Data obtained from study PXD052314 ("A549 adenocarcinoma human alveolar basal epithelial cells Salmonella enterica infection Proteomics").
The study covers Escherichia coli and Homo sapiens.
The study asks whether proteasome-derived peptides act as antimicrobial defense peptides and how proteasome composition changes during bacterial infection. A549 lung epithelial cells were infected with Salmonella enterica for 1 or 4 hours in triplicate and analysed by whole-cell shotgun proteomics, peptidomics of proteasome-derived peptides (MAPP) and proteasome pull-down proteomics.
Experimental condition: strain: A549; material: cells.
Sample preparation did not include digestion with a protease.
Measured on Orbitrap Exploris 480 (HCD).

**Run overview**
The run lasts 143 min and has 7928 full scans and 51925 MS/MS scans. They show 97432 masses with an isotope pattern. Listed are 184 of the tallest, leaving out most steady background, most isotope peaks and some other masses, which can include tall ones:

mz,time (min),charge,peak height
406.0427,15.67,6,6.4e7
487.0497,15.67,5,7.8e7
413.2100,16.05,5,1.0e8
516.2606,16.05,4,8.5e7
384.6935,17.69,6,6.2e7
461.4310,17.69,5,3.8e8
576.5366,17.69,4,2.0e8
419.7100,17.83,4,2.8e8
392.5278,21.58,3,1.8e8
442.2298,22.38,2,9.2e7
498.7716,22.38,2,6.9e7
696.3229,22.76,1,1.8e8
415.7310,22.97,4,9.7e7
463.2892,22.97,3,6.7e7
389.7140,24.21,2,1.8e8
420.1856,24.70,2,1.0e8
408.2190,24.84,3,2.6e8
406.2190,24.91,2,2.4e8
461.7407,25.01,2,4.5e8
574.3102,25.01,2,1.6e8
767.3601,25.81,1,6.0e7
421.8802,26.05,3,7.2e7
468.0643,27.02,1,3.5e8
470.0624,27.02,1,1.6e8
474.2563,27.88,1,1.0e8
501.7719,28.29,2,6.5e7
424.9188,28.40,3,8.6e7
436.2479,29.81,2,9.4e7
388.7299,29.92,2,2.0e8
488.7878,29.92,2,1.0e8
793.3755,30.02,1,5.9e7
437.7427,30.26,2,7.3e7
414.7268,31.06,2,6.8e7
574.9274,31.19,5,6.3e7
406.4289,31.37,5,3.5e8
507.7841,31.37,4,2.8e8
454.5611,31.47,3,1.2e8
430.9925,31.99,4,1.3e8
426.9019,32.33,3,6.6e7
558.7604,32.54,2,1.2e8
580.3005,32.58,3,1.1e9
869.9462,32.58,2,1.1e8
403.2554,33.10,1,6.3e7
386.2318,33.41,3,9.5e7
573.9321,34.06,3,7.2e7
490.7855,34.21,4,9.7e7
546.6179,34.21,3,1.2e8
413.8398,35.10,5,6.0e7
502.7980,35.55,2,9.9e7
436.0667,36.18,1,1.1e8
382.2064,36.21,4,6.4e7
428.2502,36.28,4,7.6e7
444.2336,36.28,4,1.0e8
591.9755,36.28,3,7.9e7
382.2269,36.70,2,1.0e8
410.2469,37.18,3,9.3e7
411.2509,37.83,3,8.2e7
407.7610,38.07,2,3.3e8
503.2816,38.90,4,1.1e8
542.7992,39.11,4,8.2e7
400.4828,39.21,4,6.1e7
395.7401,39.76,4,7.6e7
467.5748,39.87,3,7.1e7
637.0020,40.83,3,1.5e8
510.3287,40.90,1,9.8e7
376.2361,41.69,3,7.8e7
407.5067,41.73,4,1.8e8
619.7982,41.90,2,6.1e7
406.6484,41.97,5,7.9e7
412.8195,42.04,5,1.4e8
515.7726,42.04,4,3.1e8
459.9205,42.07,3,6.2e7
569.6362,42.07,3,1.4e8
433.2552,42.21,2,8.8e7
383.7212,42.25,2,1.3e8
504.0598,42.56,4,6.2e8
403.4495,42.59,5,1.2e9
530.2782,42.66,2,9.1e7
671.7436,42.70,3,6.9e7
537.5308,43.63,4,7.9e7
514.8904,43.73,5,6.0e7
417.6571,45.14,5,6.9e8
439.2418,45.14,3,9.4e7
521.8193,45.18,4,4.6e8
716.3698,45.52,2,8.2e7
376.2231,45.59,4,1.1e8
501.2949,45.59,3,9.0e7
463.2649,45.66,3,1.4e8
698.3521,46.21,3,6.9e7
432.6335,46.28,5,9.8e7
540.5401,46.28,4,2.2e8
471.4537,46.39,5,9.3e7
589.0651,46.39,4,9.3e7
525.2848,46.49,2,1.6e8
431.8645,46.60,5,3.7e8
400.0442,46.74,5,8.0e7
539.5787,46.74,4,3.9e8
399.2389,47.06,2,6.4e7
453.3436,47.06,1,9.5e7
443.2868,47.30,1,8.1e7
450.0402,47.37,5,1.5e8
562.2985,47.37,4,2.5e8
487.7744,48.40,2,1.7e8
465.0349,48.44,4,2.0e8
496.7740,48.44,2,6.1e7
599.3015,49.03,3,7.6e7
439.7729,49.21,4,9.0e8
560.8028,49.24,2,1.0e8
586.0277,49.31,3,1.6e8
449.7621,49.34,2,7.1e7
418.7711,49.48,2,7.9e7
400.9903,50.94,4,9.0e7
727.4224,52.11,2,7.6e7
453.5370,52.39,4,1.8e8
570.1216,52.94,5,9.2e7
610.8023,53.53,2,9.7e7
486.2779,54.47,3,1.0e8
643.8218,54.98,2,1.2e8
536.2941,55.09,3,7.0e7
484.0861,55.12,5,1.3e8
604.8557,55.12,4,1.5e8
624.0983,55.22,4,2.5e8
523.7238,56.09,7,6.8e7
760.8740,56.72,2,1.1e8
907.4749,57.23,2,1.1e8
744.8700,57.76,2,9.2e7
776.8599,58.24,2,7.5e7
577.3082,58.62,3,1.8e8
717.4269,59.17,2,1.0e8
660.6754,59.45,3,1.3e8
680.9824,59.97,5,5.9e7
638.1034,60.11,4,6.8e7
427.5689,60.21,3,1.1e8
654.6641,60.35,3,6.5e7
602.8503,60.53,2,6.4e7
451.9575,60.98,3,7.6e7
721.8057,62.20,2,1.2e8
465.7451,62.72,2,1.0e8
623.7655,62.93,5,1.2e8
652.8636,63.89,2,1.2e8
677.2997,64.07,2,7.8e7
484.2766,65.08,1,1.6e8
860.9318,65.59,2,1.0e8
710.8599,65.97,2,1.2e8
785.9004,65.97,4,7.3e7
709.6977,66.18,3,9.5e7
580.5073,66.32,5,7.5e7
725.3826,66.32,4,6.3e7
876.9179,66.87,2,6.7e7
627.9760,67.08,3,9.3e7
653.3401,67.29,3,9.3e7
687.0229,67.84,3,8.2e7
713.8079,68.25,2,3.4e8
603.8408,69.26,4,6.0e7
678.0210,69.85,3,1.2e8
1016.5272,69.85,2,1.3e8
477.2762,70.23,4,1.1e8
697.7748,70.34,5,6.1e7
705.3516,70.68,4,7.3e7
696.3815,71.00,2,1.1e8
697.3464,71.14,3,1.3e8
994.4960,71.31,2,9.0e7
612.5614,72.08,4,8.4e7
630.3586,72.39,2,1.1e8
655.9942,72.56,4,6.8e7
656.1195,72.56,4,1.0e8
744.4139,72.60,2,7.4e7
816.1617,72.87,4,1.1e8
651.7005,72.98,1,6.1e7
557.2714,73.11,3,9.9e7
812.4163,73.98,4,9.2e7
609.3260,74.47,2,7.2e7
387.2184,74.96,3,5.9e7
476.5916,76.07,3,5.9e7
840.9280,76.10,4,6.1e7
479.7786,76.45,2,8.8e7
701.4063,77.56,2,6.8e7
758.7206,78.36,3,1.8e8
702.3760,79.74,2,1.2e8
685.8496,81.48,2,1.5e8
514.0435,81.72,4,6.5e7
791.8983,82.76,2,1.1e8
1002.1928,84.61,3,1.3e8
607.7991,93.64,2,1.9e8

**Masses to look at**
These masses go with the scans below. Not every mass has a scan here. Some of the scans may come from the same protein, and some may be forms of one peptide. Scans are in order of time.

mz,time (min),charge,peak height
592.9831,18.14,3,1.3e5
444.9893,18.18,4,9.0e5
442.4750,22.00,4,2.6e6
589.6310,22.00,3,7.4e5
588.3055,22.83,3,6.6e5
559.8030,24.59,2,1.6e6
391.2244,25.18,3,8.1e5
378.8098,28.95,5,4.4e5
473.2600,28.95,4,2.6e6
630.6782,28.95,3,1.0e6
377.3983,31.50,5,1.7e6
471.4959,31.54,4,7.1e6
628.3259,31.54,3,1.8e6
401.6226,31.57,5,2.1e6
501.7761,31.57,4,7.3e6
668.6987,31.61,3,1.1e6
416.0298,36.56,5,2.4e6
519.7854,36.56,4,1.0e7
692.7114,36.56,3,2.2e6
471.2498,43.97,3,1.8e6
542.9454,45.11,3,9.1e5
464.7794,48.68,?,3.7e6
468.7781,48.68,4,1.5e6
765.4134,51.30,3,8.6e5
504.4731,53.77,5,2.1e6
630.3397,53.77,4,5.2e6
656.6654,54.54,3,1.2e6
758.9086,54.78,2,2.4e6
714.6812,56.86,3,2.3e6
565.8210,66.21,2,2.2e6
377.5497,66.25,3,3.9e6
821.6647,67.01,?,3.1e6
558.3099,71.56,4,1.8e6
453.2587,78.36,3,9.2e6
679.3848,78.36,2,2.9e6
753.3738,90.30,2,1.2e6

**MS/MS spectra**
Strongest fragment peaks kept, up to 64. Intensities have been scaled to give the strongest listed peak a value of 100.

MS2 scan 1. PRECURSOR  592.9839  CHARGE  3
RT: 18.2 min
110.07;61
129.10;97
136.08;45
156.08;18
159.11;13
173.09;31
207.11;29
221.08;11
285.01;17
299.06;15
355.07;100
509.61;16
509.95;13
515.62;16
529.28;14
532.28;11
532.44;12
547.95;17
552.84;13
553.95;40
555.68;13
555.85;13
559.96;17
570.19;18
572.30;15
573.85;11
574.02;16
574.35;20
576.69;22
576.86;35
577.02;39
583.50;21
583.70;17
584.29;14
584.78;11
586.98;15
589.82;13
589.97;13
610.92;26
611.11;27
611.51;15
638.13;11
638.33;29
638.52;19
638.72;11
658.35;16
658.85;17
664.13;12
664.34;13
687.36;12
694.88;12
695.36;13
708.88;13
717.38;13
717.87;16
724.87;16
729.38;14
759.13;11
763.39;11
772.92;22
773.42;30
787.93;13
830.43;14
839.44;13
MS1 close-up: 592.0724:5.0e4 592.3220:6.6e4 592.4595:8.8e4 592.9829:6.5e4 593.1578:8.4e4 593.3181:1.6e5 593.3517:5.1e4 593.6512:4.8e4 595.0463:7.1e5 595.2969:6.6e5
Rank 1: TTGTTTRRFVGHTKDV
Estimated probability: 90%
Also possible: none
Source protein: Small ribosomal subunit protein RACK1 (RACK1, P63244)
Fragment matches: 110.07 [Imm-H]; 586.98 [p-H2O(3+)]; 589.82 [b11(2+)]; 638.33 [y6-H2O]; 658.35 [b12(2+)]; 658.85 [b12(2+) iso1]; 708.88 [b13(2+)]; 772.92 [b14(2+)]; 773.42 [b14(2+) iso1]; 787.93 [y14(2+)]; 830.43 [b15(2+)]

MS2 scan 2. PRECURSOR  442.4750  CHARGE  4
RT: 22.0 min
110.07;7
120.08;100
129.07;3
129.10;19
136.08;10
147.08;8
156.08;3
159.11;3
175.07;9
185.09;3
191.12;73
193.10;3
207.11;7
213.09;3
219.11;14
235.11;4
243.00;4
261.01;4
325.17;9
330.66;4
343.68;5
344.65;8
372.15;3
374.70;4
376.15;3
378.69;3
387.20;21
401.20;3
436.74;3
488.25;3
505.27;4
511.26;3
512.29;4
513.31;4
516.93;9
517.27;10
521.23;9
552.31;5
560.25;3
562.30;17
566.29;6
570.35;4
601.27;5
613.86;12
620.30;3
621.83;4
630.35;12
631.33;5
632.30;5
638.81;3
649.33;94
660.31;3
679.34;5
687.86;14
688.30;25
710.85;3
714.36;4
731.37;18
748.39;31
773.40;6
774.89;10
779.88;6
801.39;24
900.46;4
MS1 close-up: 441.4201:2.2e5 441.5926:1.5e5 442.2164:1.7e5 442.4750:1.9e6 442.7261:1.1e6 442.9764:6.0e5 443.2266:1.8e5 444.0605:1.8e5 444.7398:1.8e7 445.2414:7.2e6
Rank 1: AFSSDNRQIVSGSRDK
Estimated probability: 99%
Also possible: none
Source protein: Small ribosomal subunit protein RACK1 (RACK1, P63244)
Fragment matches: 120.08 [Imm-F]; 129.10 [y1-H2O]; 147.08 [int(SS-CO)]; 175.07 [int(SS)]; 191.12 [a2]; 207.11 [int(FS-CO)]; 219.11 [b2]; 235.11 [int(FS)]; 325.17 [y6(2+)]; 374.70 [y7(2+)]; 488.25 [y4-NH3]; 505.27 [y4]; 512.29 [int(NRQI)]; 516.93 [y14(3+)]; 517.27 [y14(3+) iso1]; 562.30 [y5]; 621.83 [y11-NH3(2+)]; 630.35 [y11(2+)]; 632.30 [y6-NH3]; 649.33 [y6]; 679.34 [y12-NH3(2+)]; 687.86 [y12(2+)]; 731.37 [y13(2+)]; 748.39 [y7]; 774.89 [y14(2+)]

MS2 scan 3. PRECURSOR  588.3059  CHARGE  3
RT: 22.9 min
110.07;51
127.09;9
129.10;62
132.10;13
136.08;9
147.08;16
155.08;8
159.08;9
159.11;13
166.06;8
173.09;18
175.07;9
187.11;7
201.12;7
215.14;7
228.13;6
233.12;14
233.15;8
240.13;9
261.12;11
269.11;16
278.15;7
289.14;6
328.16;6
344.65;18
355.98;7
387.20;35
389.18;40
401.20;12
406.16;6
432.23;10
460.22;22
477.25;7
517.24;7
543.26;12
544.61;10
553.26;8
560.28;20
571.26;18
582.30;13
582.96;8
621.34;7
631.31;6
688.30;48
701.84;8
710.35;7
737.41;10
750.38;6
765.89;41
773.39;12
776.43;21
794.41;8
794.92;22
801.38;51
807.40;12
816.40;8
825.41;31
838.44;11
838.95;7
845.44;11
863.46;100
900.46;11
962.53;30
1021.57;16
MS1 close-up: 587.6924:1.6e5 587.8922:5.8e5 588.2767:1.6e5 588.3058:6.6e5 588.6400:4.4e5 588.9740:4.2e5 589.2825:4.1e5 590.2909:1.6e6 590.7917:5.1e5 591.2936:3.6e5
Rank 1: SSDNRQIVSGSRDKTI
Estimated probability: 99%
Also possible: none
Source protein: Small ribosomal subunit protein RACK1 (RACK1, P63244)
Fragment matches: 132.10 [y1]; 147.08 [a2]; 159.11 [int(VS-CO)]; 175.07 [b2]; 187.11 [int(VS)]; 215.14 [y2-H2O]; 233.15 [y2]; 344.65 [b6(2+)]; 401.20 [b7(2+)]; 432.23 [y8(2+)]; 582.30 [p-H2O(3+)]; 688.30 [b6]; 701.84 [b13(2+)]; 737.41 [y13(2+)]; 765.89 [b14(2+)]; 773.39 [a7]; 776.43 [y7]; 794.92 [y14(2+)]; 801.38 [b7]; 807.40 [b15-H2O(2+)]; 816.40 [b15(2+)]; 838.44 [y15(2+)]; 845.44 [y8-H2O]; 863.46 [y8]; 900.46 [b8]; 962.53 [y9]

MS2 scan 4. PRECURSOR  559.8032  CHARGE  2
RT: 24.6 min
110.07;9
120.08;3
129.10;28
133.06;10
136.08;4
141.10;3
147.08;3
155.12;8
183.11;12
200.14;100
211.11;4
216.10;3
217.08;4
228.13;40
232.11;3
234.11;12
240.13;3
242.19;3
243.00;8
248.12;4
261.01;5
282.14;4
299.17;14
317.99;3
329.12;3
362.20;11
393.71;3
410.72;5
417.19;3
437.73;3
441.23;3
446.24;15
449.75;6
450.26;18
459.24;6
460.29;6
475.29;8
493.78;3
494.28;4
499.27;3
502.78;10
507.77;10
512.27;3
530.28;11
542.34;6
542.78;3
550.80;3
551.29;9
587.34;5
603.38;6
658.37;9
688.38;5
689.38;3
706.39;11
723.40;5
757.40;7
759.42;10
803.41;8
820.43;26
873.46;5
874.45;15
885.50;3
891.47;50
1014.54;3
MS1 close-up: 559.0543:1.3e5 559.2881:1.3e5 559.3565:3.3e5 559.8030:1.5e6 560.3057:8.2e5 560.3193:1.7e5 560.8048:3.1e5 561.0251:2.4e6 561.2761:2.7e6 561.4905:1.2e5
Rank 1: NLANCKLKTN
Estimated probability: 99%
Also possible: none
Source protein: Small ribosomal subunit protein RACK1 (RACK1, P63244)
Fragment matches: 133.06 [y1]; 200.14 [a2]; 211.11 [b2-NH3]; 216.10 [y2-H2O]; 217.08 [y2-NH3]; 228.13 [b2]; 232.11 [int(CK)]; 234.11 [y2]; 242.19 [int(KL)]; 282.14 [b3-NH3]; 299.17 [b3]; 362.20 [y3]; 410.72 [y7(2+)]; 417.19 [int(ANCK)]; 437.73 [y8-NH3(2+)]; 446.24 [y8(2+)]; 459.24 [int(NCKL)]; 475.29 [y4]; 493.78 [b9(2+)]; 494.28 [b9(2+) iso1]; 502.78 [y9(2+)]; 550.80 [p-H2O(2+)]; 551.29 [p-NH3(2+)]; 603.38 [y5]; 688.38 [y6-H2O]; 706.39 [y6]; 757.40 [b7]; 803.41 [y7-NH3]; 820.43 [y7]; 873.46 [y8-H2O]; 874.45 [y8-NH3]; 885.50 [b8]; 891.47 [y8]

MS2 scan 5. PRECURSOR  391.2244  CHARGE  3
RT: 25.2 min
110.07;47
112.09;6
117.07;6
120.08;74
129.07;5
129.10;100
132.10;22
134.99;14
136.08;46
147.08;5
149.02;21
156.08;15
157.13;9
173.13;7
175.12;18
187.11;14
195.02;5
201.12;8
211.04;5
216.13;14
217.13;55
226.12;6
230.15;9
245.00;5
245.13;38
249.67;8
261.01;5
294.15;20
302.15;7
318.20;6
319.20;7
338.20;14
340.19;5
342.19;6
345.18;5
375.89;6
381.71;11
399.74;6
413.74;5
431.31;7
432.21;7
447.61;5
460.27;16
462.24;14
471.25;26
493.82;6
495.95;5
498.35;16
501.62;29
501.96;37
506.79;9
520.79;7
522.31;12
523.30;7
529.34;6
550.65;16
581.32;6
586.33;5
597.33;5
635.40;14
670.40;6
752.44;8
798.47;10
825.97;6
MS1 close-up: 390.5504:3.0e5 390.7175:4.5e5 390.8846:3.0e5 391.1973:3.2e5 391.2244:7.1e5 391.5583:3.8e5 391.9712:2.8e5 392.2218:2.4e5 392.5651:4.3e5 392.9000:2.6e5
Rank 1: RFVGHTKDVL
Estimated probability: 85%
Also possible: none
Source protein: Small ribosomal subunit protein RACK1 (RACK1, P63244)
Fragment matches: 110.07 [Imm-H]; 112.09 [Imm-R-NH3]; 120.08 [Imm-F]; 132.10 [y1]; 345.18 [int(TKD)]; 413.74 [b7(2+)]; 460.27 [b4]; 462.24 [b8-H2O(2+)]; 471.25 [b8(2+)]; 520.79 [b9(2+)]; 586.33 [p(2+)]; 597.33 [b5]

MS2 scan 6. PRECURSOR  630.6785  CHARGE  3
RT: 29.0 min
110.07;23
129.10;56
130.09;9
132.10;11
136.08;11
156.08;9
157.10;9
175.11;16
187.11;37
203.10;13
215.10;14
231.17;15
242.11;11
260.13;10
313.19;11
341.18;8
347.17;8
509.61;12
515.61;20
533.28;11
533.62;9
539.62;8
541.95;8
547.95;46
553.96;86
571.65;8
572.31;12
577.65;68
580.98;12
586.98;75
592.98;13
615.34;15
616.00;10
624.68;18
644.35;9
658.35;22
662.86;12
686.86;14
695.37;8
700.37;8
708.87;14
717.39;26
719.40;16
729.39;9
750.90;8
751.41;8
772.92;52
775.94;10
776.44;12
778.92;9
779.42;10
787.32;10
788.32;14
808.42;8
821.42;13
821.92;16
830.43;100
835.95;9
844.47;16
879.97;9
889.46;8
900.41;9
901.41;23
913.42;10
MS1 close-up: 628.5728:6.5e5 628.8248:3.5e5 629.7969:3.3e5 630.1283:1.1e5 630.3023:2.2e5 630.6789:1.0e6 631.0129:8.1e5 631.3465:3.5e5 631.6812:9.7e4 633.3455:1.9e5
Compared with scan 1, this peptide measures about 113.08 Da heavier. Shared peaks include scan 1's b12(2+), b13(2+), b14(2+) and b15(2+). Shifted by that mass, divided by the ion's charge: that scan's y14(2+) to 844.47 (y15(2+) here).
Rank 1: TTGTTTRRFVGHTKDVL
Estimated probability: 90%
Also possible: none
Source protein: Small ribosomal subunit protein RACK1 (RACK1, P63244)
Fragment matches: 110.07 [Imm-H]; 132.10 [y1]; 175.11 [a2]; 203.10 [b2]; 231.17 [y2]; 242.11 [b3-H2O]; 260.13 [b3]; 624.68 [p-H2O(3+)]; 658.35 [b12(2+)]; 695.37 [y6-NH3]; 708.87 [b13(2+)]; 751.41 [y7-H2O]; 772.92 [b14(2+)]; 821.42 [b15-H2O(2+)]; 821.92 [b15-NH3(2+)]; 830.43 [b15(2+)]; 835.95 [y15-NH3(2+)]; 844.47 [y15(2+)]; 879.97 [b16(2+)]

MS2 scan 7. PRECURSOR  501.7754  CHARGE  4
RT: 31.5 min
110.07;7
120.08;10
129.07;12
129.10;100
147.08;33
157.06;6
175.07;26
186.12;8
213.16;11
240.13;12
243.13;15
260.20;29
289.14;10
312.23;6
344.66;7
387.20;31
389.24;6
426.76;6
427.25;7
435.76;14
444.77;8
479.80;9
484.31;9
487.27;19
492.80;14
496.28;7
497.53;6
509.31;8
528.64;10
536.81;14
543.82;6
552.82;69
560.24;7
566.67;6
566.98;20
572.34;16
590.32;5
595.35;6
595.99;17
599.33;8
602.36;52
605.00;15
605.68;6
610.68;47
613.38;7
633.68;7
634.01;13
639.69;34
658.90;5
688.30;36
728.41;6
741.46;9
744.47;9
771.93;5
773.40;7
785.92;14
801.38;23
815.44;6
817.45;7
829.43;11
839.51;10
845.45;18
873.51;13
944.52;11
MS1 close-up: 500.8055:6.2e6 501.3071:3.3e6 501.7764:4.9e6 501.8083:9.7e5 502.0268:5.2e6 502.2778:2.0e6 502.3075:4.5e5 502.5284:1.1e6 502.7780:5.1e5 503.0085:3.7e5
Compared with scan 3, this peptide measures about 241.18 Da heavier. The peaks in common include scan 3's b2, b6, b6(2+) and b7. Moved by the same mass, divided by the ion's charge: scan 3's y8(2+) to 552.82 (y10(2+) here).
Rank 1: SSDNRQIVSGSRDKTIKL
Estimated probability: 99%
Also possible: none
Source protein: Small ribosomal subunit protein RACK1 (RACK1, P63244)
Fragment matches: 147.08 [a2]; 157.06 [b2-H2O]; 175.07 [b2]; 213.16 [int(IV)]; 260.20 [y2]; 344.66 [b6(2+)]; 509.31 [y9(2+)]; 543.82 [y10-H2O(2+)]; 552.82 [y10(2+)]; 560.24 [b5]; 572.34 [y15(3+)]; 602.36 [y11(2+)]; 610.68 [y16(3+)]; 639.69 [y17(3+)]; 658.90 [y12(2+)]; 688.30 [b6]; 801.38 [b7]

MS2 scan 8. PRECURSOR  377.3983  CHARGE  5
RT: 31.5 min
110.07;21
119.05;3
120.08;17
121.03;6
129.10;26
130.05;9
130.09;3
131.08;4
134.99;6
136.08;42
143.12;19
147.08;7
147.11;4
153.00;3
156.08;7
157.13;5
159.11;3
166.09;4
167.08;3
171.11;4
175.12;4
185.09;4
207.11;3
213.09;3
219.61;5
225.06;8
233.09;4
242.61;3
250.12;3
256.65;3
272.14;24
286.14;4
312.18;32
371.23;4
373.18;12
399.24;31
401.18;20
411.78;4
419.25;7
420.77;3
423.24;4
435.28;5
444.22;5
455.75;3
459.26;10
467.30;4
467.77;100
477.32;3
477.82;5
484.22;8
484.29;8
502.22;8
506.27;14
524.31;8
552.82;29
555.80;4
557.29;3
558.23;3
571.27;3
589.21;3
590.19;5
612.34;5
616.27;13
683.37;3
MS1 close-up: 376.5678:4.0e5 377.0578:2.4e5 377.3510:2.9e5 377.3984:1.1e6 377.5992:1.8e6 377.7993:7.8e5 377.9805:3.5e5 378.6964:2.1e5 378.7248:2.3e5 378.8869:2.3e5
Rank 1: RDETNYGIPQRALRGH
Estimated probability: 99%
Also possible: none
Source protein: Small ribosomal subunit protein RACK1 (RACK1, P63244)
Fragment matches: 110.07 [Imm-H]; 136.08 [Imm-Y]; 143.12 [int(GI-CO)]; 156.08 [y1]; 171.11 [int(GI)]; 242.61 [b4-H2O(2+)]; 272.14 [b2]; 312.18 [y8(3+)]; 373.18 [a3]; 401.18 [b3]; 419.25 [y7(2+)]; 423.24 [y11(3+)]; 444.22 [b11(3+)]; 459.26 [y8-NH3(2+)]; 467.77 [y8(2+)]; 484.22 [b4-H2O]; 502.22 [b4]; 524.31 [y9(2+)]; 552.82 [y10(2+)]; 616.27 [b5]

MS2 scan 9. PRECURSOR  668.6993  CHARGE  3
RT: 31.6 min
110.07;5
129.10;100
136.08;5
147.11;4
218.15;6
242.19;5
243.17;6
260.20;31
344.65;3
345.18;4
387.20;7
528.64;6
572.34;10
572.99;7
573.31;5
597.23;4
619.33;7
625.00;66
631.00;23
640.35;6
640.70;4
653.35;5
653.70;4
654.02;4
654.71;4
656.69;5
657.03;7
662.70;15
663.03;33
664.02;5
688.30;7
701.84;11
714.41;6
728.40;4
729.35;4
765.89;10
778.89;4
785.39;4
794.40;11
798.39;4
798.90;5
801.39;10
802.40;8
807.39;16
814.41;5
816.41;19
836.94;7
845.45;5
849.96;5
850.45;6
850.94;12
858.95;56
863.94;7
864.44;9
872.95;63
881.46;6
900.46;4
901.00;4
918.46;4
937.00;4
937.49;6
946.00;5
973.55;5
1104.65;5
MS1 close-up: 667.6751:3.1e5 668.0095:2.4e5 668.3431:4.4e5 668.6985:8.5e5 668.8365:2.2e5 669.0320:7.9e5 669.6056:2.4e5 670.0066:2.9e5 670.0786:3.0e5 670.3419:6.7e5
Same neutral mass as scan 7, in a different charge state and at about the same time. Shared peaks include that scan's b6, b6(2+), b7, y2 and y15(3+).
Rank 1: SSDNRQIVSGSRDKTIKL
Estimated probability: 90%
Also possible: none
Source protein: Small ribosomal subunit protein RACK1 (RACK1, P63244)
Fragment matches: 242.19 [y2-H2O]; 243.17 [y2-NH3]; 260.20 [y2]; 344.65 [b6(2+)]; 345.18 [int(DKT)]; 572.34 [y15(3+)]; 662.70 [p-H2O(3+)]; 663.03 [p-H2O(3+) iso1]; 688.30 [b6]; 701.84 [b13(2+)]; 714.41 [y13-NH3(2+)]; 765.89 [b14(2+)]; 801.39 [b7]; 816.41 [b15(2+)]; 863.94 [b16-H2O(2+)]; 864.44 [b16-NH3(2+)]; 872.95 [b16(2+)]; 900.46 [b8]; 937.00 [b17(2+)]; 937.49 [b17(2+) iso1]; 1104.65 [y10]

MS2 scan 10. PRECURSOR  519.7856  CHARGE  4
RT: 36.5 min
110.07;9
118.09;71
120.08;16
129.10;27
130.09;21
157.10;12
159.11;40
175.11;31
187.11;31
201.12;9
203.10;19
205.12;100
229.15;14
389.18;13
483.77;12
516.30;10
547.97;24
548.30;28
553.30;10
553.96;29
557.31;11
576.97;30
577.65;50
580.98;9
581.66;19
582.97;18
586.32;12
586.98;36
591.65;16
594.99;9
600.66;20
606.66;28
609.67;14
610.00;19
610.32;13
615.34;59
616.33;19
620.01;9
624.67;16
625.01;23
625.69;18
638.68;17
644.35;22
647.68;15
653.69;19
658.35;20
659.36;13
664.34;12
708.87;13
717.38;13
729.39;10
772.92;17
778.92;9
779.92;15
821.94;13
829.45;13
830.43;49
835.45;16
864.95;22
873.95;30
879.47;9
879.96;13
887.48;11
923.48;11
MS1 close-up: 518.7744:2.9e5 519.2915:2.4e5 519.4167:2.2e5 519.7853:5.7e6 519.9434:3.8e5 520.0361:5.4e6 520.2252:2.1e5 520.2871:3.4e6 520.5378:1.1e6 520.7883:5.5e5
Against scan 6, the neutral mass is about 186.10 Da heavier. Shared peaks include scan 6's b2, b12(2+), b13(2+), b14(2+), b15(2+) and b16(2+).
Rank 1: TTGTTTRRFVGHTKDVLSV
Estimated probability: 90%
Also possible: none
Source protein: Small ribosomal subunit protein RACK1 (RACK1, P63244)
Fragment matches: 110.07 [Imm-H]; 118.09 [y1]; 120.08 [Imm-F]; 175.11 [a2]; 187.11 [y2-H2O]; 203.10 [b2]; 205.12 [y2]; 553.96 [b15(3+)]; 586.98 [b16(3+)]; 624.67 [b17(3+)]; 625.01 [b17(3+) iso1]; 653.69 [b18(3+)]; 658.35 [b12(2+)]; 708.87 [b13(2+)]; 772.92 [b14(2+)]; 830.43 [b15(2+)]; 879.96 [b16(2+)]

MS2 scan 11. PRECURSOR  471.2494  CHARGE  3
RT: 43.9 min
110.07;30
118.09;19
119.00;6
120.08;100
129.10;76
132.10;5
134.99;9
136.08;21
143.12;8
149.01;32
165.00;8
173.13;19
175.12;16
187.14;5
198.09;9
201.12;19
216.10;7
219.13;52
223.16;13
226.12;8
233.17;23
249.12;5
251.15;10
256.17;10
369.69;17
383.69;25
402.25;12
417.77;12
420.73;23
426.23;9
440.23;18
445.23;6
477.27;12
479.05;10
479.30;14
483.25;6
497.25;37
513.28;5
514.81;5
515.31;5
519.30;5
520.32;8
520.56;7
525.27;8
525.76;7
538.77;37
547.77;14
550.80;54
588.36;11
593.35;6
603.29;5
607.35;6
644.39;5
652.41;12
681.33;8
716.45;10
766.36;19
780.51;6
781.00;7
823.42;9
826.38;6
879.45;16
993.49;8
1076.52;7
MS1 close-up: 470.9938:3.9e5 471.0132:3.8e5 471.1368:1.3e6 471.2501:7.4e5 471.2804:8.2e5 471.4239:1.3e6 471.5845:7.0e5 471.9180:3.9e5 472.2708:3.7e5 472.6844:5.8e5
Rank 1: HIGHTGYLNTVTV
Estimated probability: 99%
Also possible: none
Source protein: Small ribosomal subunit protein RACK1 (RACK1, P63244)
Fragment matches: 110.07 [Imm-H]; 118.09 [y1]; 136.08 [Imm-Y]; 201.12 [y2-H2O]; 219.13 [y2]; 223.16 [a2]; 251.15 [b2]; 383.69 [b7(2+)]; 440.23 [b8(2+)]; 445.23 [b4]; 497.25 [b9(2+)]; 538.77 [b10-H2O(2+)]; 547.77 [b10(2+)]; 603.29 [b6]; 766.36 [b7]; 879.45 [b8]; 993.49 [b9]; 1076.52 [b10-H2O]

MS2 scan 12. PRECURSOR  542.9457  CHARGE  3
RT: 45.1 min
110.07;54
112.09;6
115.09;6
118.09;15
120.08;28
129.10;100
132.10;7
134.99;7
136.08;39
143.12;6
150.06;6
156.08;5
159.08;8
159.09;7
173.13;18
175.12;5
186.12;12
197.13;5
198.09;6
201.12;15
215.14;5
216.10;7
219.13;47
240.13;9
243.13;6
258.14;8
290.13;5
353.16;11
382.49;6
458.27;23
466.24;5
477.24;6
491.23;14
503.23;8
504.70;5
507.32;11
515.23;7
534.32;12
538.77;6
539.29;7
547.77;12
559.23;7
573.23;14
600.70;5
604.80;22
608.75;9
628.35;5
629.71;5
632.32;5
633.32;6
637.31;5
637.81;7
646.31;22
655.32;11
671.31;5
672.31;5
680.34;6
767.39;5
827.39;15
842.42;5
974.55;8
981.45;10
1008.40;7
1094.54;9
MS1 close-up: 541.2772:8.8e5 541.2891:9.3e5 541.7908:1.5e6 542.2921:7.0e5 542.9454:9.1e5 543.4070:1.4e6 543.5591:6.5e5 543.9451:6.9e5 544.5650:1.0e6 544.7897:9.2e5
Relative to scan 11, the neutral mass is about 215.09 Da heavier. Shared peaks include scan 11's y1 and y2. Shifted by that mass, divided by the ion's charge: that scan's b2 to 466.24 (b4 here), b7 to 981.45 (b9 here), b7(2+) to 491.23 (b9(2+) here), b8 to 1094.54 (b10 here), b8(2+) to 547.77 (b10(2+) here).
Rank 1: TNHIGHTGYLNTVTV
Estimated probability: 99%
Also possible: none
Source protein: Small ribosomal subunit protein RACK1 (RACK1, P63244)
Fragment matches: 110.07 [Imm-H]; 118.09 [y1]; 136.08 [Imm-Y]; 198.09 [b2-H2O]; 201.12 [y2-H2O]; 216.10 [b2]; 219.13 [y2]; 353.16 [b3]; 466.24 [b4]; 491.23 [b9(2+)]; 538.77 [b10-H2O(2+)]; 547.77 [b10(2+)]; 604.80 [b11(2+)]; 646.31 [b12-H2O(2+)]; 655.32 [b12(2+)]; 981.45 [b9]; 1094.54 [b10]

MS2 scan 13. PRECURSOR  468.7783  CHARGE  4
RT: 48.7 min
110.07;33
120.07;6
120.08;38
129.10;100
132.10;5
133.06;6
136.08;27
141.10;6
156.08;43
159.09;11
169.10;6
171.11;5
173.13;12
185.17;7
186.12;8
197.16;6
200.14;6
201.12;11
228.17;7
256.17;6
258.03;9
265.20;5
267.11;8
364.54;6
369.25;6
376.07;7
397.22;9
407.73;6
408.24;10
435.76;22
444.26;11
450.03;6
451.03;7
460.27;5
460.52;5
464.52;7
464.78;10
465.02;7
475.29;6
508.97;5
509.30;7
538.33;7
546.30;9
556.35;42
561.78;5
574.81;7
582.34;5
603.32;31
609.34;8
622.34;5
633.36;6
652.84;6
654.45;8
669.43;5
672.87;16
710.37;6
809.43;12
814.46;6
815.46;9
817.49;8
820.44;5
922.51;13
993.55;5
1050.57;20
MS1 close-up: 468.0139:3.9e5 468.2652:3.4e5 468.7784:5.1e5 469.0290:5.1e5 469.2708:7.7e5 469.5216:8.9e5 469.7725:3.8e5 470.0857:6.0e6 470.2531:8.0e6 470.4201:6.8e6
Relative to scan 4, the neutral mass is about 753.49 Da heavier. Recurring here: scan 4's y1, y4 and y7.
Rank 1: KLVKVWNLANCKLKTN
Estimated probability: 90%
Also possible: none
Source protein: Small ribosomal subunit protein RACK1 (RACK1, P63244)
Fragment matches: 133.06 [y1]; 159.09 [Imm-W]; 464.52 [p-NH3(4+)]; 464.78 [p-NH3(4+) iso1]; 465.02 [p-NH3(4+) iso2]; 475.29 [y4]; 652.84 [y11(2+)]; 820.44 [y7]

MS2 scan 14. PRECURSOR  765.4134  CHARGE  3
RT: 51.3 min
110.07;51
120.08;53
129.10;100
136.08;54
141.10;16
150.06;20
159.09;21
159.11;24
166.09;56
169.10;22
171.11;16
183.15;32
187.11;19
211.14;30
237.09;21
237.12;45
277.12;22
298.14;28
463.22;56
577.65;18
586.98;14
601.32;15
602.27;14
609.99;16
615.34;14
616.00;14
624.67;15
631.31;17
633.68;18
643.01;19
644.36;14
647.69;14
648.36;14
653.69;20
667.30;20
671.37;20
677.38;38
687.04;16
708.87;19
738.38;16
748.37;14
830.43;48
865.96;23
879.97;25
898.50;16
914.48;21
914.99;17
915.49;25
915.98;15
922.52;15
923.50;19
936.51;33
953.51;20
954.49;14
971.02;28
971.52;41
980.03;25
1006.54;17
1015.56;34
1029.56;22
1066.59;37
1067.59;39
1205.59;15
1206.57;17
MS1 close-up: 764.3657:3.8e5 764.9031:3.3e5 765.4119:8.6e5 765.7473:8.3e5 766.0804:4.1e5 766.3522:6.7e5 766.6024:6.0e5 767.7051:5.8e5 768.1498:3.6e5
Compared with scan 10, this peptide measures about 218.11 Da heavier. Recurring here: scan 10's b13(2+), b15(2+) and b16(2+).
Rank 1: TTGTTTRRFVGHTKDVLSVAF
Estimated probability: 90%
Also possible: none
Source protein: Small ribosomal subunit protein RACK1 (RACK1, P63244)
Fragment matches: 110.07 [Imm-H]; 120.08 [Imm-F]; 166.09 [y1]; 237.12 [y2]; 708.87 [b13(2+)]; 830.43 [b15(2+)]; 879.97 [b16(2+)]; 936.51 [b17(2+)]; 971.02 [b18-H2O(2+)]; 971.52 [b18-NH3(2+)]; 980.03 [b18(2+)]; 1029.56 [b19(2+)]
Likely also present: LPLSSGKSQPAPAEF, charge 2, m/z 764.90; its peaks: 211.14 [b2]; 463.22 [y4]; 631.31 [y6]; 898.50 [b9]; 1066.59 [b11]; 1205.59 [y12]

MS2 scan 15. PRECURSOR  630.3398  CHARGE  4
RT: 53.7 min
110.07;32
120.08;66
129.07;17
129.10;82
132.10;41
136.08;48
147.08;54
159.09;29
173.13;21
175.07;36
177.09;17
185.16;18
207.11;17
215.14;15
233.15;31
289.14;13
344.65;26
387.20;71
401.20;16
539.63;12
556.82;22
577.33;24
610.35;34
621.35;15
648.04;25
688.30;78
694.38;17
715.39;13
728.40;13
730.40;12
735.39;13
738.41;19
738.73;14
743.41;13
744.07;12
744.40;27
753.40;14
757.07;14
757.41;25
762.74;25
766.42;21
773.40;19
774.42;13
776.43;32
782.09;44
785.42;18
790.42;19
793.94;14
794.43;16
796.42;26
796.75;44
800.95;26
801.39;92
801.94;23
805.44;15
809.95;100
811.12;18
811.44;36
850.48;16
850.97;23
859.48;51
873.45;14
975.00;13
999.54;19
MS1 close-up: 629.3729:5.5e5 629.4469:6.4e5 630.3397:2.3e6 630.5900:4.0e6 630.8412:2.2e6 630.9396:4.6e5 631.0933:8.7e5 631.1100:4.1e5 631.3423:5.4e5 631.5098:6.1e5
Compared with scan 9, this peptide measures about 514.25 Da heavier. The peaks in common include that scan's b6, b6(2+) and b7.
Rank 1: SSDNRQIVSGSRDKTIKLWNTL
Estimated probability: 90%
Also possible: none
Source protein: Small ribosomal subunit protein RACK1 (RACK1, P63244)
Fragment matches: 132.10 [y1]; 147.08 [a2]; 159.09 [Imm-W]; 175.07 [b2]; 215.14 [y2-H2O]; 233.15 [y2]; 344.65 [b6(2+)]; 401.20 [b7(2+)]; 688.30 [b6]; 762.74 [b20(3+)]; 782.09 [y20(3+)]; 796.42 [b21(3+)]; 796.75 [b21(3+) iso1]; 800.95 [y14-H2O(2+)]; 801.39 [b7]; 809.95 [y14(2+)]; 811.12 [y21(3+)]; 850.48 [y15-H2O(2+)]; 850.97 [y15-NH3(2+)]; 859.48 [y15(2+)]

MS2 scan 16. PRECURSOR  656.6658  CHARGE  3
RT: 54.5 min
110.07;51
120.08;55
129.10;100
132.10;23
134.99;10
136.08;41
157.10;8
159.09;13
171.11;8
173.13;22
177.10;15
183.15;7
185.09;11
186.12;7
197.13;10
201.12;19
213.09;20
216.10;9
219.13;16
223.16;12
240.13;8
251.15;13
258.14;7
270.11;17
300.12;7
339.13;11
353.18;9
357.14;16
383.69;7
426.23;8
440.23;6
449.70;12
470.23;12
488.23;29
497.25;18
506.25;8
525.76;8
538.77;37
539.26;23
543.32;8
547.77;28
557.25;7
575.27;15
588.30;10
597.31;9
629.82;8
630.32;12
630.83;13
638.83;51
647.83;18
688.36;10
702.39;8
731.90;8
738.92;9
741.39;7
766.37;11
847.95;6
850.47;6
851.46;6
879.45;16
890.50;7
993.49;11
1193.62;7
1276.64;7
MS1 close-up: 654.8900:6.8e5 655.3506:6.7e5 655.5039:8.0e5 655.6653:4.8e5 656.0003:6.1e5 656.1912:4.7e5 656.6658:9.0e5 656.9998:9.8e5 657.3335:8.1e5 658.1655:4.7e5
Compared with scan 11, the neutral mass is about 556.25 Da heavier. The peaks in common include that scan's b2, b7, b7(2+), b8, b8(2+), b9, b9(2+) and b10(2+).
Rank 1: HIGHTGYLNTVTVSPDGSL
Estimated probability: 99%
Also possible: none
Source protein: Small ribosomal subunit protein RACK1 (RACK1, P63244)
Fragment matches: 110.07 [Imm-H]; 132.10 [y1]; 136.08 [Imm-Y]; 157.10 [int(SP-CO)]; 171.11 [int(IG)]; 185.09 [int(SP)]; 201.12 [y2-H2O]; 213.09 [int(PD)]; 216.10 [int(NT)]; 219.13 [y2]; 223.16 [a2]; 251.15 [b2]; 258.14 [y3-H2O]; 270.11 [int(PDG)]; 300.12 [int(SPD)]; 357.14 [int(SPDG)]; 383.69 [b7(2+)]; 440.23 [b8(2+)]; 470.23 [y5-H2O]; 488.23 [y5]; 497.25 [b9(2+)]; 538.77 [b10-H2O(2+)]; 539.26 [b10-NH3(2+)]; 547.77 [b10(2+)]; 575.27 [y6]; 588.30 [b11-H2O(2+)]; 597.31 [b11(2+)]; 638.83 [b12-H2O(2+)]; 647.83 [b12(2+)]; 688.36 [b13-H2O(2+)]; 766.37 [b7]; 879.45 [b8]; 993.49 [b9]; 1193.62 [b11]; 1276.64 [b12-H2O]

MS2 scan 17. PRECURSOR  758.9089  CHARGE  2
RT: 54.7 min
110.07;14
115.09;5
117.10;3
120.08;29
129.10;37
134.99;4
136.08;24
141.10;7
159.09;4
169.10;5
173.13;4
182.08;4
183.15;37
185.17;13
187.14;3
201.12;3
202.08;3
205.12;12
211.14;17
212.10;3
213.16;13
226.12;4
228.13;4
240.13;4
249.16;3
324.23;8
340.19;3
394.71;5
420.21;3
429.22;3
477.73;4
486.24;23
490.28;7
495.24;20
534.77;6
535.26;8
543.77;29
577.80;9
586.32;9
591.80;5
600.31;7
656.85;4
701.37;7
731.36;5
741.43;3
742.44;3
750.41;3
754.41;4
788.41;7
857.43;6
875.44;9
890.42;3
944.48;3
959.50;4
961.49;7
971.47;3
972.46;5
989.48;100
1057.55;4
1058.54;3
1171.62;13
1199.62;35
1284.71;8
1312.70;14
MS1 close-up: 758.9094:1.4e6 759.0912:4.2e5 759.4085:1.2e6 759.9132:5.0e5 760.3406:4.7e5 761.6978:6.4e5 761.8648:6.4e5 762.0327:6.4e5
Rank 1: VRFSPNSSNPIIVS
Estimated probability: 99%
Also possible: none
Source protein: Small ribosomal subunit protein RACK1 (RACK1, P63244)
Fragment matches: 120.08 [Imm-F]; 183.15 [int(PI-CO)]; 185.17 [int(IV-CO)]; 202.08 [int(NS)]; 205.12 [y2]; 211.14 [int(PI)]; 212.10 [int(PN)]; 213.16 [int(IV)]; 324.23 [int(PII)]; 394.71 [b7(2+)]; 429.22 [b8-H2O(2+)]; 486.24 [b9-H2O(2+)]; 490.28 [b4]; 495.24 [b9(2+)]; 534.77 [b10-H2O(2+)]; 535.26 [b10-NH3(2+)]; 543.77 [b10(2+)]; 591.80 [b11-NH3(2+)]; 600.31 [b11(2+)]; 656.85 [b12(2+)]; 701.37 [b6]; 788.41 [b7]; 857.43 [b8-H2O]; 875.44 [b8]; 961.49 [a9]; 971.47 [b9-H2O]; 972.46 [b9-NH3]; 989.48 [b9]; 1171.62 [a11]; 1199.62 [b11]; 1284.71 [a12]; 1312.70 [b12]

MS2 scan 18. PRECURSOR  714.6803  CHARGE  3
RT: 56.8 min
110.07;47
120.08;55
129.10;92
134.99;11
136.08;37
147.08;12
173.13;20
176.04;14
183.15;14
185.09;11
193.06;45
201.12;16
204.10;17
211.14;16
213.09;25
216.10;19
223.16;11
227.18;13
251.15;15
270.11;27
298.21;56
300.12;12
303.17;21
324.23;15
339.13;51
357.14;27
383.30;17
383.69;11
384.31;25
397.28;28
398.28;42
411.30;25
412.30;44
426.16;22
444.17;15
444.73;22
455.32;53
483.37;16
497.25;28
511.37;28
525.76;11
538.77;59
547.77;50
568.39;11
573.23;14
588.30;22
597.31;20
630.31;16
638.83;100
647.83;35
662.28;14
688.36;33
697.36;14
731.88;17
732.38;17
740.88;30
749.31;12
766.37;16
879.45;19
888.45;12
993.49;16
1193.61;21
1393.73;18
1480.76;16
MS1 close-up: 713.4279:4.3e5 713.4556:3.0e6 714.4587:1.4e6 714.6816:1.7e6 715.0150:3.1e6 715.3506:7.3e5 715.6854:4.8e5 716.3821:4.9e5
Compared with scan 16, this peptide measures about 174.04 Da heavier. Recurring here: that scan's b7(2+), b8, b9, b9(2+), b10(2+), b11, b11(2+) and b12(2+). Moved by the same mass: that scan's y5 to 662.28 (y7 here), y6 to 749.31 (y8 here).
Rank 1: HIGHTGYLNTVTVSPDGSLCA
Estimated probability: 99%
Also possible: none
Source protein: Small ribosomal subunit protein RACK1 (RACK1, P63244)
Fragment matches: 110.07 [Imm-H]; 136.08 [Imm-Y]; 173.13 [int(TV-CO)]; 185.09 [int(SP)]; 193.06 [y2]; 201.12 [int(TV)]; 213.09 [int(PD)]; 216.10 [int(NT)]; 223.16 [a2]; 251.15 [b2]; 270.11 [int(PDG)]; 300.12 [int(SPD)]; 357.14 [int(SPDG)]; 383.69 [b7(2+)]; 497.25 [b9(2+)]; 538.77 [b10-H2O(2+)]; 547.77 [b10(2+)]; 573.23 [int(PDGSLC)]; 588.30 [b11-H2O(2+)]; 597.31 [b11(2+)]; 638.83 [b12-H2O(2+)]; 647.83 [b12(2+)]; 662.28 [y7]; 688.36 [b13-H2O(2+)]; 697.36 [b13(2+)]; 731.88 [b14-H2O(2+)]; 732.38 [b14-H2O(2+) iso1]; 740.88 [b14(2+)]; 749.31 [y8]; 766.37 [b7]; 879.45 [b8]; 993.49 [b9]; 1193.61 [b11]; 1393.73 [b13]; 1480.76 [b14]

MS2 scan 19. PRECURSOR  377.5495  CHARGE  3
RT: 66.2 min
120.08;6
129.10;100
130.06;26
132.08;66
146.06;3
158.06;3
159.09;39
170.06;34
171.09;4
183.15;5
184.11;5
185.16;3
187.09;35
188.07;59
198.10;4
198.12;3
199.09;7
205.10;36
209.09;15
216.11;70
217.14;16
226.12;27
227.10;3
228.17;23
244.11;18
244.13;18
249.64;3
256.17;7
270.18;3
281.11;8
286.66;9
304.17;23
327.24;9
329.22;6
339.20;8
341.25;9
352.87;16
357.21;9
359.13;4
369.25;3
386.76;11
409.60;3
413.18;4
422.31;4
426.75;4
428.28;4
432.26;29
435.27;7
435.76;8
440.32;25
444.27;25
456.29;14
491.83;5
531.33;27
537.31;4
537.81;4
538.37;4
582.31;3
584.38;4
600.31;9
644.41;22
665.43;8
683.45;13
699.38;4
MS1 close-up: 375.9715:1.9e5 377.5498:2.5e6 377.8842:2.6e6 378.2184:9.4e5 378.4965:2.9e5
Rank 1: GWDKLVKVW
Estimated probability: 99%
Also possible: none
Source protein: Small ribosomal subunit protein RACK1 (RACK1, P63244)
Fragment matches: 159.09 [Imm-W]; 187.09 [y1-H2O]; 205.10 [y1]; 216.11 [a2]; 244.11 [b2]; 304.17 [y2]; 327.24 [int(VKV)]; 341.25 [int(KLV)]; 357.21 [int(DKL)]; 359.13 [b3]; 386.76 [y6(2+)]; 432.26 [y3]; 435.27 [y7-H2O(2+)]; 435.76 [y7-NH3(2+)]; 440.32 [int(LVKV)]; 444.27 [y7(2+)]; 531.33 [y4]; 537.31 [y8(2+)]; 537.81 [y8(2+) iso1]; 582.31 [b5-H2O]; 600.31 [b5]; 644.41 [y5]; 699.38 [b6]

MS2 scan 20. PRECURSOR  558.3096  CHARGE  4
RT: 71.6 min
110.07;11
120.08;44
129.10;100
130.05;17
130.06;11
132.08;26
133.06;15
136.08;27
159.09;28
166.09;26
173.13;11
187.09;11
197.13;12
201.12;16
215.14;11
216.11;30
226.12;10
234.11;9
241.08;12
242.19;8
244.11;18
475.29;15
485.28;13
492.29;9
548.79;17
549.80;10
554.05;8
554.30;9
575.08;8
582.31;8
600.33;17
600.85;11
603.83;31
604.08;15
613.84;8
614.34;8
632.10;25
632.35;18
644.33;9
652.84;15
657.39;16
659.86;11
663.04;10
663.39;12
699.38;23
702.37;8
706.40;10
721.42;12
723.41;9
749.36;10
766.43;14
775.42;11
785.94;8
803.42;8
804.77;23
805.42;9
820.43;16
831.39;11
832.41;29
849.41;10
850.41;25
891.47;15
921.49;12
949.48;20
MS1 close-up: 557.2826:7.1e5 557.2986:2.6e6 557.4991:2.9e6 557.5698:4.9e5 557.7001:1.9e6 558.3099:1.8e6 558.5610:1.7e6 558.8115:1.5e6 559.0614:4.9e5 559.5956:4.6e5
Compared with scan 13, the neutral mass is about 358.13 Da heavier. Shared peaks include that scan's y1, y4, y7 and y11(2+).
Rank 1: GWDKLVKVWNLANCKLKTN
Estimated probability: 99%
Also possible: none
Source protein: Small ribosomal subunit protein RACK1 (RACK1, P63244)
Fragment matches: 133.06 [y1]; 159.09 [Imm-W]; 216.11 [a2]; 234.11 [y2]; 244.11 [b2]; 475.29 [y4]; 554.05 [p-NH3(4+)]; 554.30 [p-NH3(4+) iso1]; 582.31 [b5-H2O]; 613.84 [b10(2+)]; 614.34 [b10(2+) iso1]; 644.33 [y11-NH3(2+)]; 652.84 [y11(2+)]; 663.04 [y17(3+)]; 699.38 [b6]; 702.37 [y12(2+)]; 766.43 [y13(2+)]; 805.42 [b14-H2O(2+)]; 820.43 [y7]; 891.47 [y8]

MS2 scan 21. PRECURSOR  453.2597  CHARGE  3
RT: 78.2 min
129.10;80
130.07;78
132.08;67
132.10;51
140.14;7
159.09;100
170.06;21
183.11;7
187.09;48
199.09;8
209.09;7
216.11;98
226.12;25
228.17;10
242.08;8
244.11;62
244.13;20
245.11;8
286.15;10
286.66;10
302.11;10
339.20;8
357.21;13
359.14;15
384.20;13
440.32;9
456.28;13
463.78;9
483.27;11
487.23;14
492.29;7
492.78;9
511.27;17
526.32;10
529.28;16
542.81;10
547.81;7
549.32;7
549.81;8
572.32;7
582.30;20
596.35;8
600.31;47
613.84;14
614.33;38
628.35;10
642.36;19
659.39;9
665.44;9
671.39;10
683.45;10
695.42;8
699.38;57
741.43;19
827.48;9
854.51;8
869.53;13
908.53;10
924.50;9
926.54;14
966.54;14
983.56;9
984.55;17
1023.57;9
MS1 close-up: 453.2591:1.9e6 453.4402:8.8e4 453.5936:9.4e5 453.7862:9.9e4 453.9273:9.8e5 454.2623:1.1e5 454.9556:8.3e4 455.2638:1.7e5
Compared with scan 19, the neutral mass is about 227.13 Da heavier. The peaks in common include scan 19's b2, b3, b5 and b6. Moved by the same mass: scan 19's y3 to 659.39 (y5 here).
Rank 1: GWDKLVKVWNL
Estimated probability: 99%
Also possible: none
Source protein: Small ribosomal subunit protein RACK1 (RACK1, P63244)
Fragment matches: 132.10 [y1]; 159.09 [Imm-W]; 216.11 [a2]; 228.17 [int(VK)]; 244.11 [b2]; 244.13 [int(DK)]; 286.15 [int(VW)]; 302.11 [int(WD)]; 357.21 [int(DKL)]; 359.14 [b3]; 440.32 [int(LVKV)]; 456.28 [int(DKLV)]; 463.78 [b8(2+)]; 487.23 [b4]; 547.81 [b9-H2O(2+)]; 549.32 [y9-NH3(2+)]; 572.32 [a5]; 582.30 [b5-H2O]; 600.31 [b5]; 613.84 [b10(2+)]; 642.36 [y5-NH3]; 659.39 [y5]; 671.39 [a6]; 699.38 [b6]; 741.43 [y6-NH3]; 827.48 [b7]; 854.51 [y7-NH3]; 908.53 [b8-H2O]; 926.54 [b8]

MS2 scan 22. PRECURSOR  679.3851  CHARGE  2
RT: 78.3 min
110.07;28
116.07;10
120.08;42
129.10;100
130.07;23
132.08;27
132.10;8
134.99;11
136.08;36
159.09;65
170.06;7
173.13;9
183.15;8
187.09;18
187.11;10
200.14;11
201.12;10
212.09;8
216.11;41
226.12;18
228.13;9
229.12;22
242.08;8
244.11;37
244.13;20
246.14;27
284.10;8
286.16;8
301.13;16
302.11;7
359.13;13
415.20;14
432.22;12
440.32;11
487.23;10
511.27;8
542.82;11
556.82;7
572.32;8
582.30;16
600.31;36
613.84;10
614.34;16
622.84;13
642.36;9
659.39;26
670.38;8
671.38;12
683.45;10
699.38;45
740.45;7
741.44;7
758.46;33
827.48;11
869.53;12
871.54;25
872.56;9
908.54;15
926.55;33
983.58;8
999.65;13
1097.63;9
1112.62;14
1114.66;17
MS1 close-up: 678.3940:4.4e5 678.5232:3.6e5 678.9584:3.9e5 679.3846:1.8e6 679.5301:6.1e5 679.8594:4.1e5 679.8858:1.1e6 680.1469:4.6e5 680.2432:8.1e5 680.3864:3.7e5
The same neutral mass as scan 21, in a different charge state and at about the same time. The peaks in common include that scan's b4, b5, b6, b7, b8, b10(2+), y1 and y5.
Rank 1: GWDKLVKVWNL
Estimated probability: 99%
Also possible: none
Source protein: Small ribosomal subunit protein RACK1 (RACK1, P63244)
Fragment matches: 132.10 [y1]; 159.09 [Imm-W]; 216.11 [a2]; 228.13 [y2-H2O]; 229.12 [y2-NH3]; 244.11 [b2]; 244.13 [int(DK)]; 246.14 [y2]; 286.16 [int(VW)]; 301.13 [int(WN)]; 359.13 [b3]; 415.20 [y3-NH3]; 432.22 [y3]; 440.32 [int(LVKV)]; 487.23 [b4]; 556.82 [b9(2+)]; 572.32 [a5]; 582.30 [b5-H2O]; 600.31 [b5]; 613.84 [b10(2+)]; 642.36 [y5-NH3]; 659.39 [y5]; 670.38 [p-H2O(2+)]; 699.38 [b6]; 758.46 [y6]; 827.48 [b7]; 871.54 [y7]; 908.54 [b8-H2O]; 926.55 [b8]; 1097.63 [y9-NH3]; 1112.62 [b9]; 1114.66 [y9]

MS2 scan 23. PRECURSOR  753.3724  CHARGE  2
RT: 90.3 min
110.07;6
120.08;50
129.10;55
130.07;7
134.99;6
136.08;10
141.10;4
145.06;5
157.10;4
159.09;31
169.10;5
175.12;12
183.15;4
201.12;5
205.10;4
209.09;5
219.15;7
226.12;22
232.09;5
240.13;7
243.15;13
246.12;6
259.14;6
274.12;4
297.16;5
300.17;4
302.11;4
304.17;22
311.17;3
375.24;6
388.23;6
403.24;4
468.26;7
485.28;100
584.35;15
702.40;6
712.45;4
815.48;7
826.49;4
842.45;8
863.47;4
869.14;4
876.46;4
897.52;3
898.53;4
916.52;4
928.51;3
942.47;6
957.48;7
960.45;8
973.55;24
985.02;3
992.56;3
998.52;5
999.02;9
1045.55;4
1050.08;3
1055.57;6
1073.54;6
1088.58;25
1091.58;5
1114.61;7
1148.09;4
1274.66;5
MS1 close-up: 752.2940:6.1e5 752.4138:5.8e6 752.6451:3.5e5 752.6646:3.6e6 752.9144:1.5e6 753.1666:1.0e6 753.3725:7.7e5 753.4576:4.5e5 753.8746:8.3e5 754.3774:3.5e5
Rank 1: SGSWDGTLRLWDL
Estimated probability: 99%
Also possible: none
Source protein: Small ribosomal subunit protein RACK1 (RACK1, P63244)
Fragment matches: 145.06 [b2]; 159.09 [Imm-W]; 232.09 [b3]; 702.40 [y5]; 815.48 [y6]; 916.52 [y7]; 960.45 [b9]; 973.55 [y8]; 1045.55 [a10]; 1073.54 [b10]; 1088.58 [y9]; 1274.66 [y10]

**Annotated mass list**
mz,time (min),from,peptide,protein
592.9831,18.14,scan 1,TTGTTTRRFVGHTKDV,RACK1
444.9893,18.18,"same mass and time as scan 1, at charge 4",TTGTTTRRFVGHTKDV,RACK1
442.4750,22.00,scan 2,AFSSDNRQIVSGSRDK,RACK1
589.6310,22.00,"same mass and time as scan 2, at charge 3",AFSSDNRQIVSGSRDK,RACK1
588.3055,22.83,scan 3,SSDNRQIVSGSRDKTI,RACK1
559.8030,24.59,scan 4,NLANCKLKTN,RACK1
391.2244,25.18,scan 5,RFVGHTKDVL,RACK1
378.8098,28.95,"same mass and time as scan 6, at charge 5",TTGTTTRRFVGHTKDVL,RACK1
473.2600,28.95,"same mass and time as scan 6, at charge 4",TTGTTTRRFVGHTKDVL,RACK1
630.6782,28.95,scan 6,TTGTTTRRFVGHTKDVL,RACK1
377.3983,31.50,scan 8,RDETNYGIPQRALRGH,RACK1
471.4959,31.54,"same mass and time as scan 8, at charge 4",RDETNYGIPQRALRGH,RACK1
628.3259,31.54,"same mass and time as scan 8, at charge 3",RDETNYGIPQRALRGH,RACK1
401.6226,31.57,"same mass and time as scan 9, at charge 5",SSDNRQIVSGSRDKTIKL,RACK1
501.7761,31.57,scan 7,SSDNRQIVSGSRDKTIKL,RACK1
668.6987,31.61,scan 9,SSDNRQIVSGSRDKTIKL,RACK1
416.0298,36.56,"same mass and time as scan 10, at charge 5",TTGTTTRRFVGHTKDVLSV,RACK1
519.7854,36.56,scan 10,TTGTTTRRFVGHTKDVLSV,RACK1
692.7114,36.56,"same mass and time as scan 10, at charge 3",TTGTTTRRFVGHTKDVLSV,RACK1
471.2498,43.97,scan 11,HIGHTGYLNTVTV,RACK1
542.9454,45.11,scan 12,TNHIGHTGYLNTVTV,RACK1
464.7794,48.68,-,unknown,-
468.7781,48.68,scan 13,KLVKVWNLANCKLKTN,RACK1
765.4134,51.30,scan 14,TTGTTTRRFVGHTKDVLSVAF,RACK1
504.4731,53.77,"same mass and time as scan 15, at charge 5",SSDNRQIVSGSRDKTIKLWNTL,RACK1
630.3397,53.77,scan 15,SSDNRQIVSGSRDKTIKLWNTL,RACK1
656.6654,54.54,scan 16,HIGHTGYLNTVTVSPDGSL,RACK1
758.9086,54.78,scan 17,VRFSPNSSNPIIVS,RACK1
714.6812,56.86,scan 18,HIGHTGYLNTVTVSPDGSLCA,RACK1
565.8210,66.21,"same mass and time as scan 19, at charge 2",GWDKLVKVW,RACK1
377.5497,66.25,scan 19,GWDKLVKVW,RACK1
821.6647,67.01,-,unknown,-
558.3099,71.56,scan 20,GWDKLVKVWNLANCKLKTN,RACK1
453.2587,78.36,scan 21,GWDKLVKVWNL,RACK1
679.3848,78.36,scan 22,GWDKLVKVWNL,RACK1
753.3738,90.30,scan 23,SGSWDGTLRLWDL,RACK1

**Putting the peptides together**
- Scans 1, 2, 3, 4, 5, 6, 7, 8, 9, 10, 11, 12, 13, 14, 15, 16, 17, 18, 19, 20, 21, 22 and 23: 21 peptides of Small ribosomal subunit protein RACK1 (RACK1, P63244). These scans cover residues 47-62, 80-135, 154-167 and 169-208 of its 317 residues.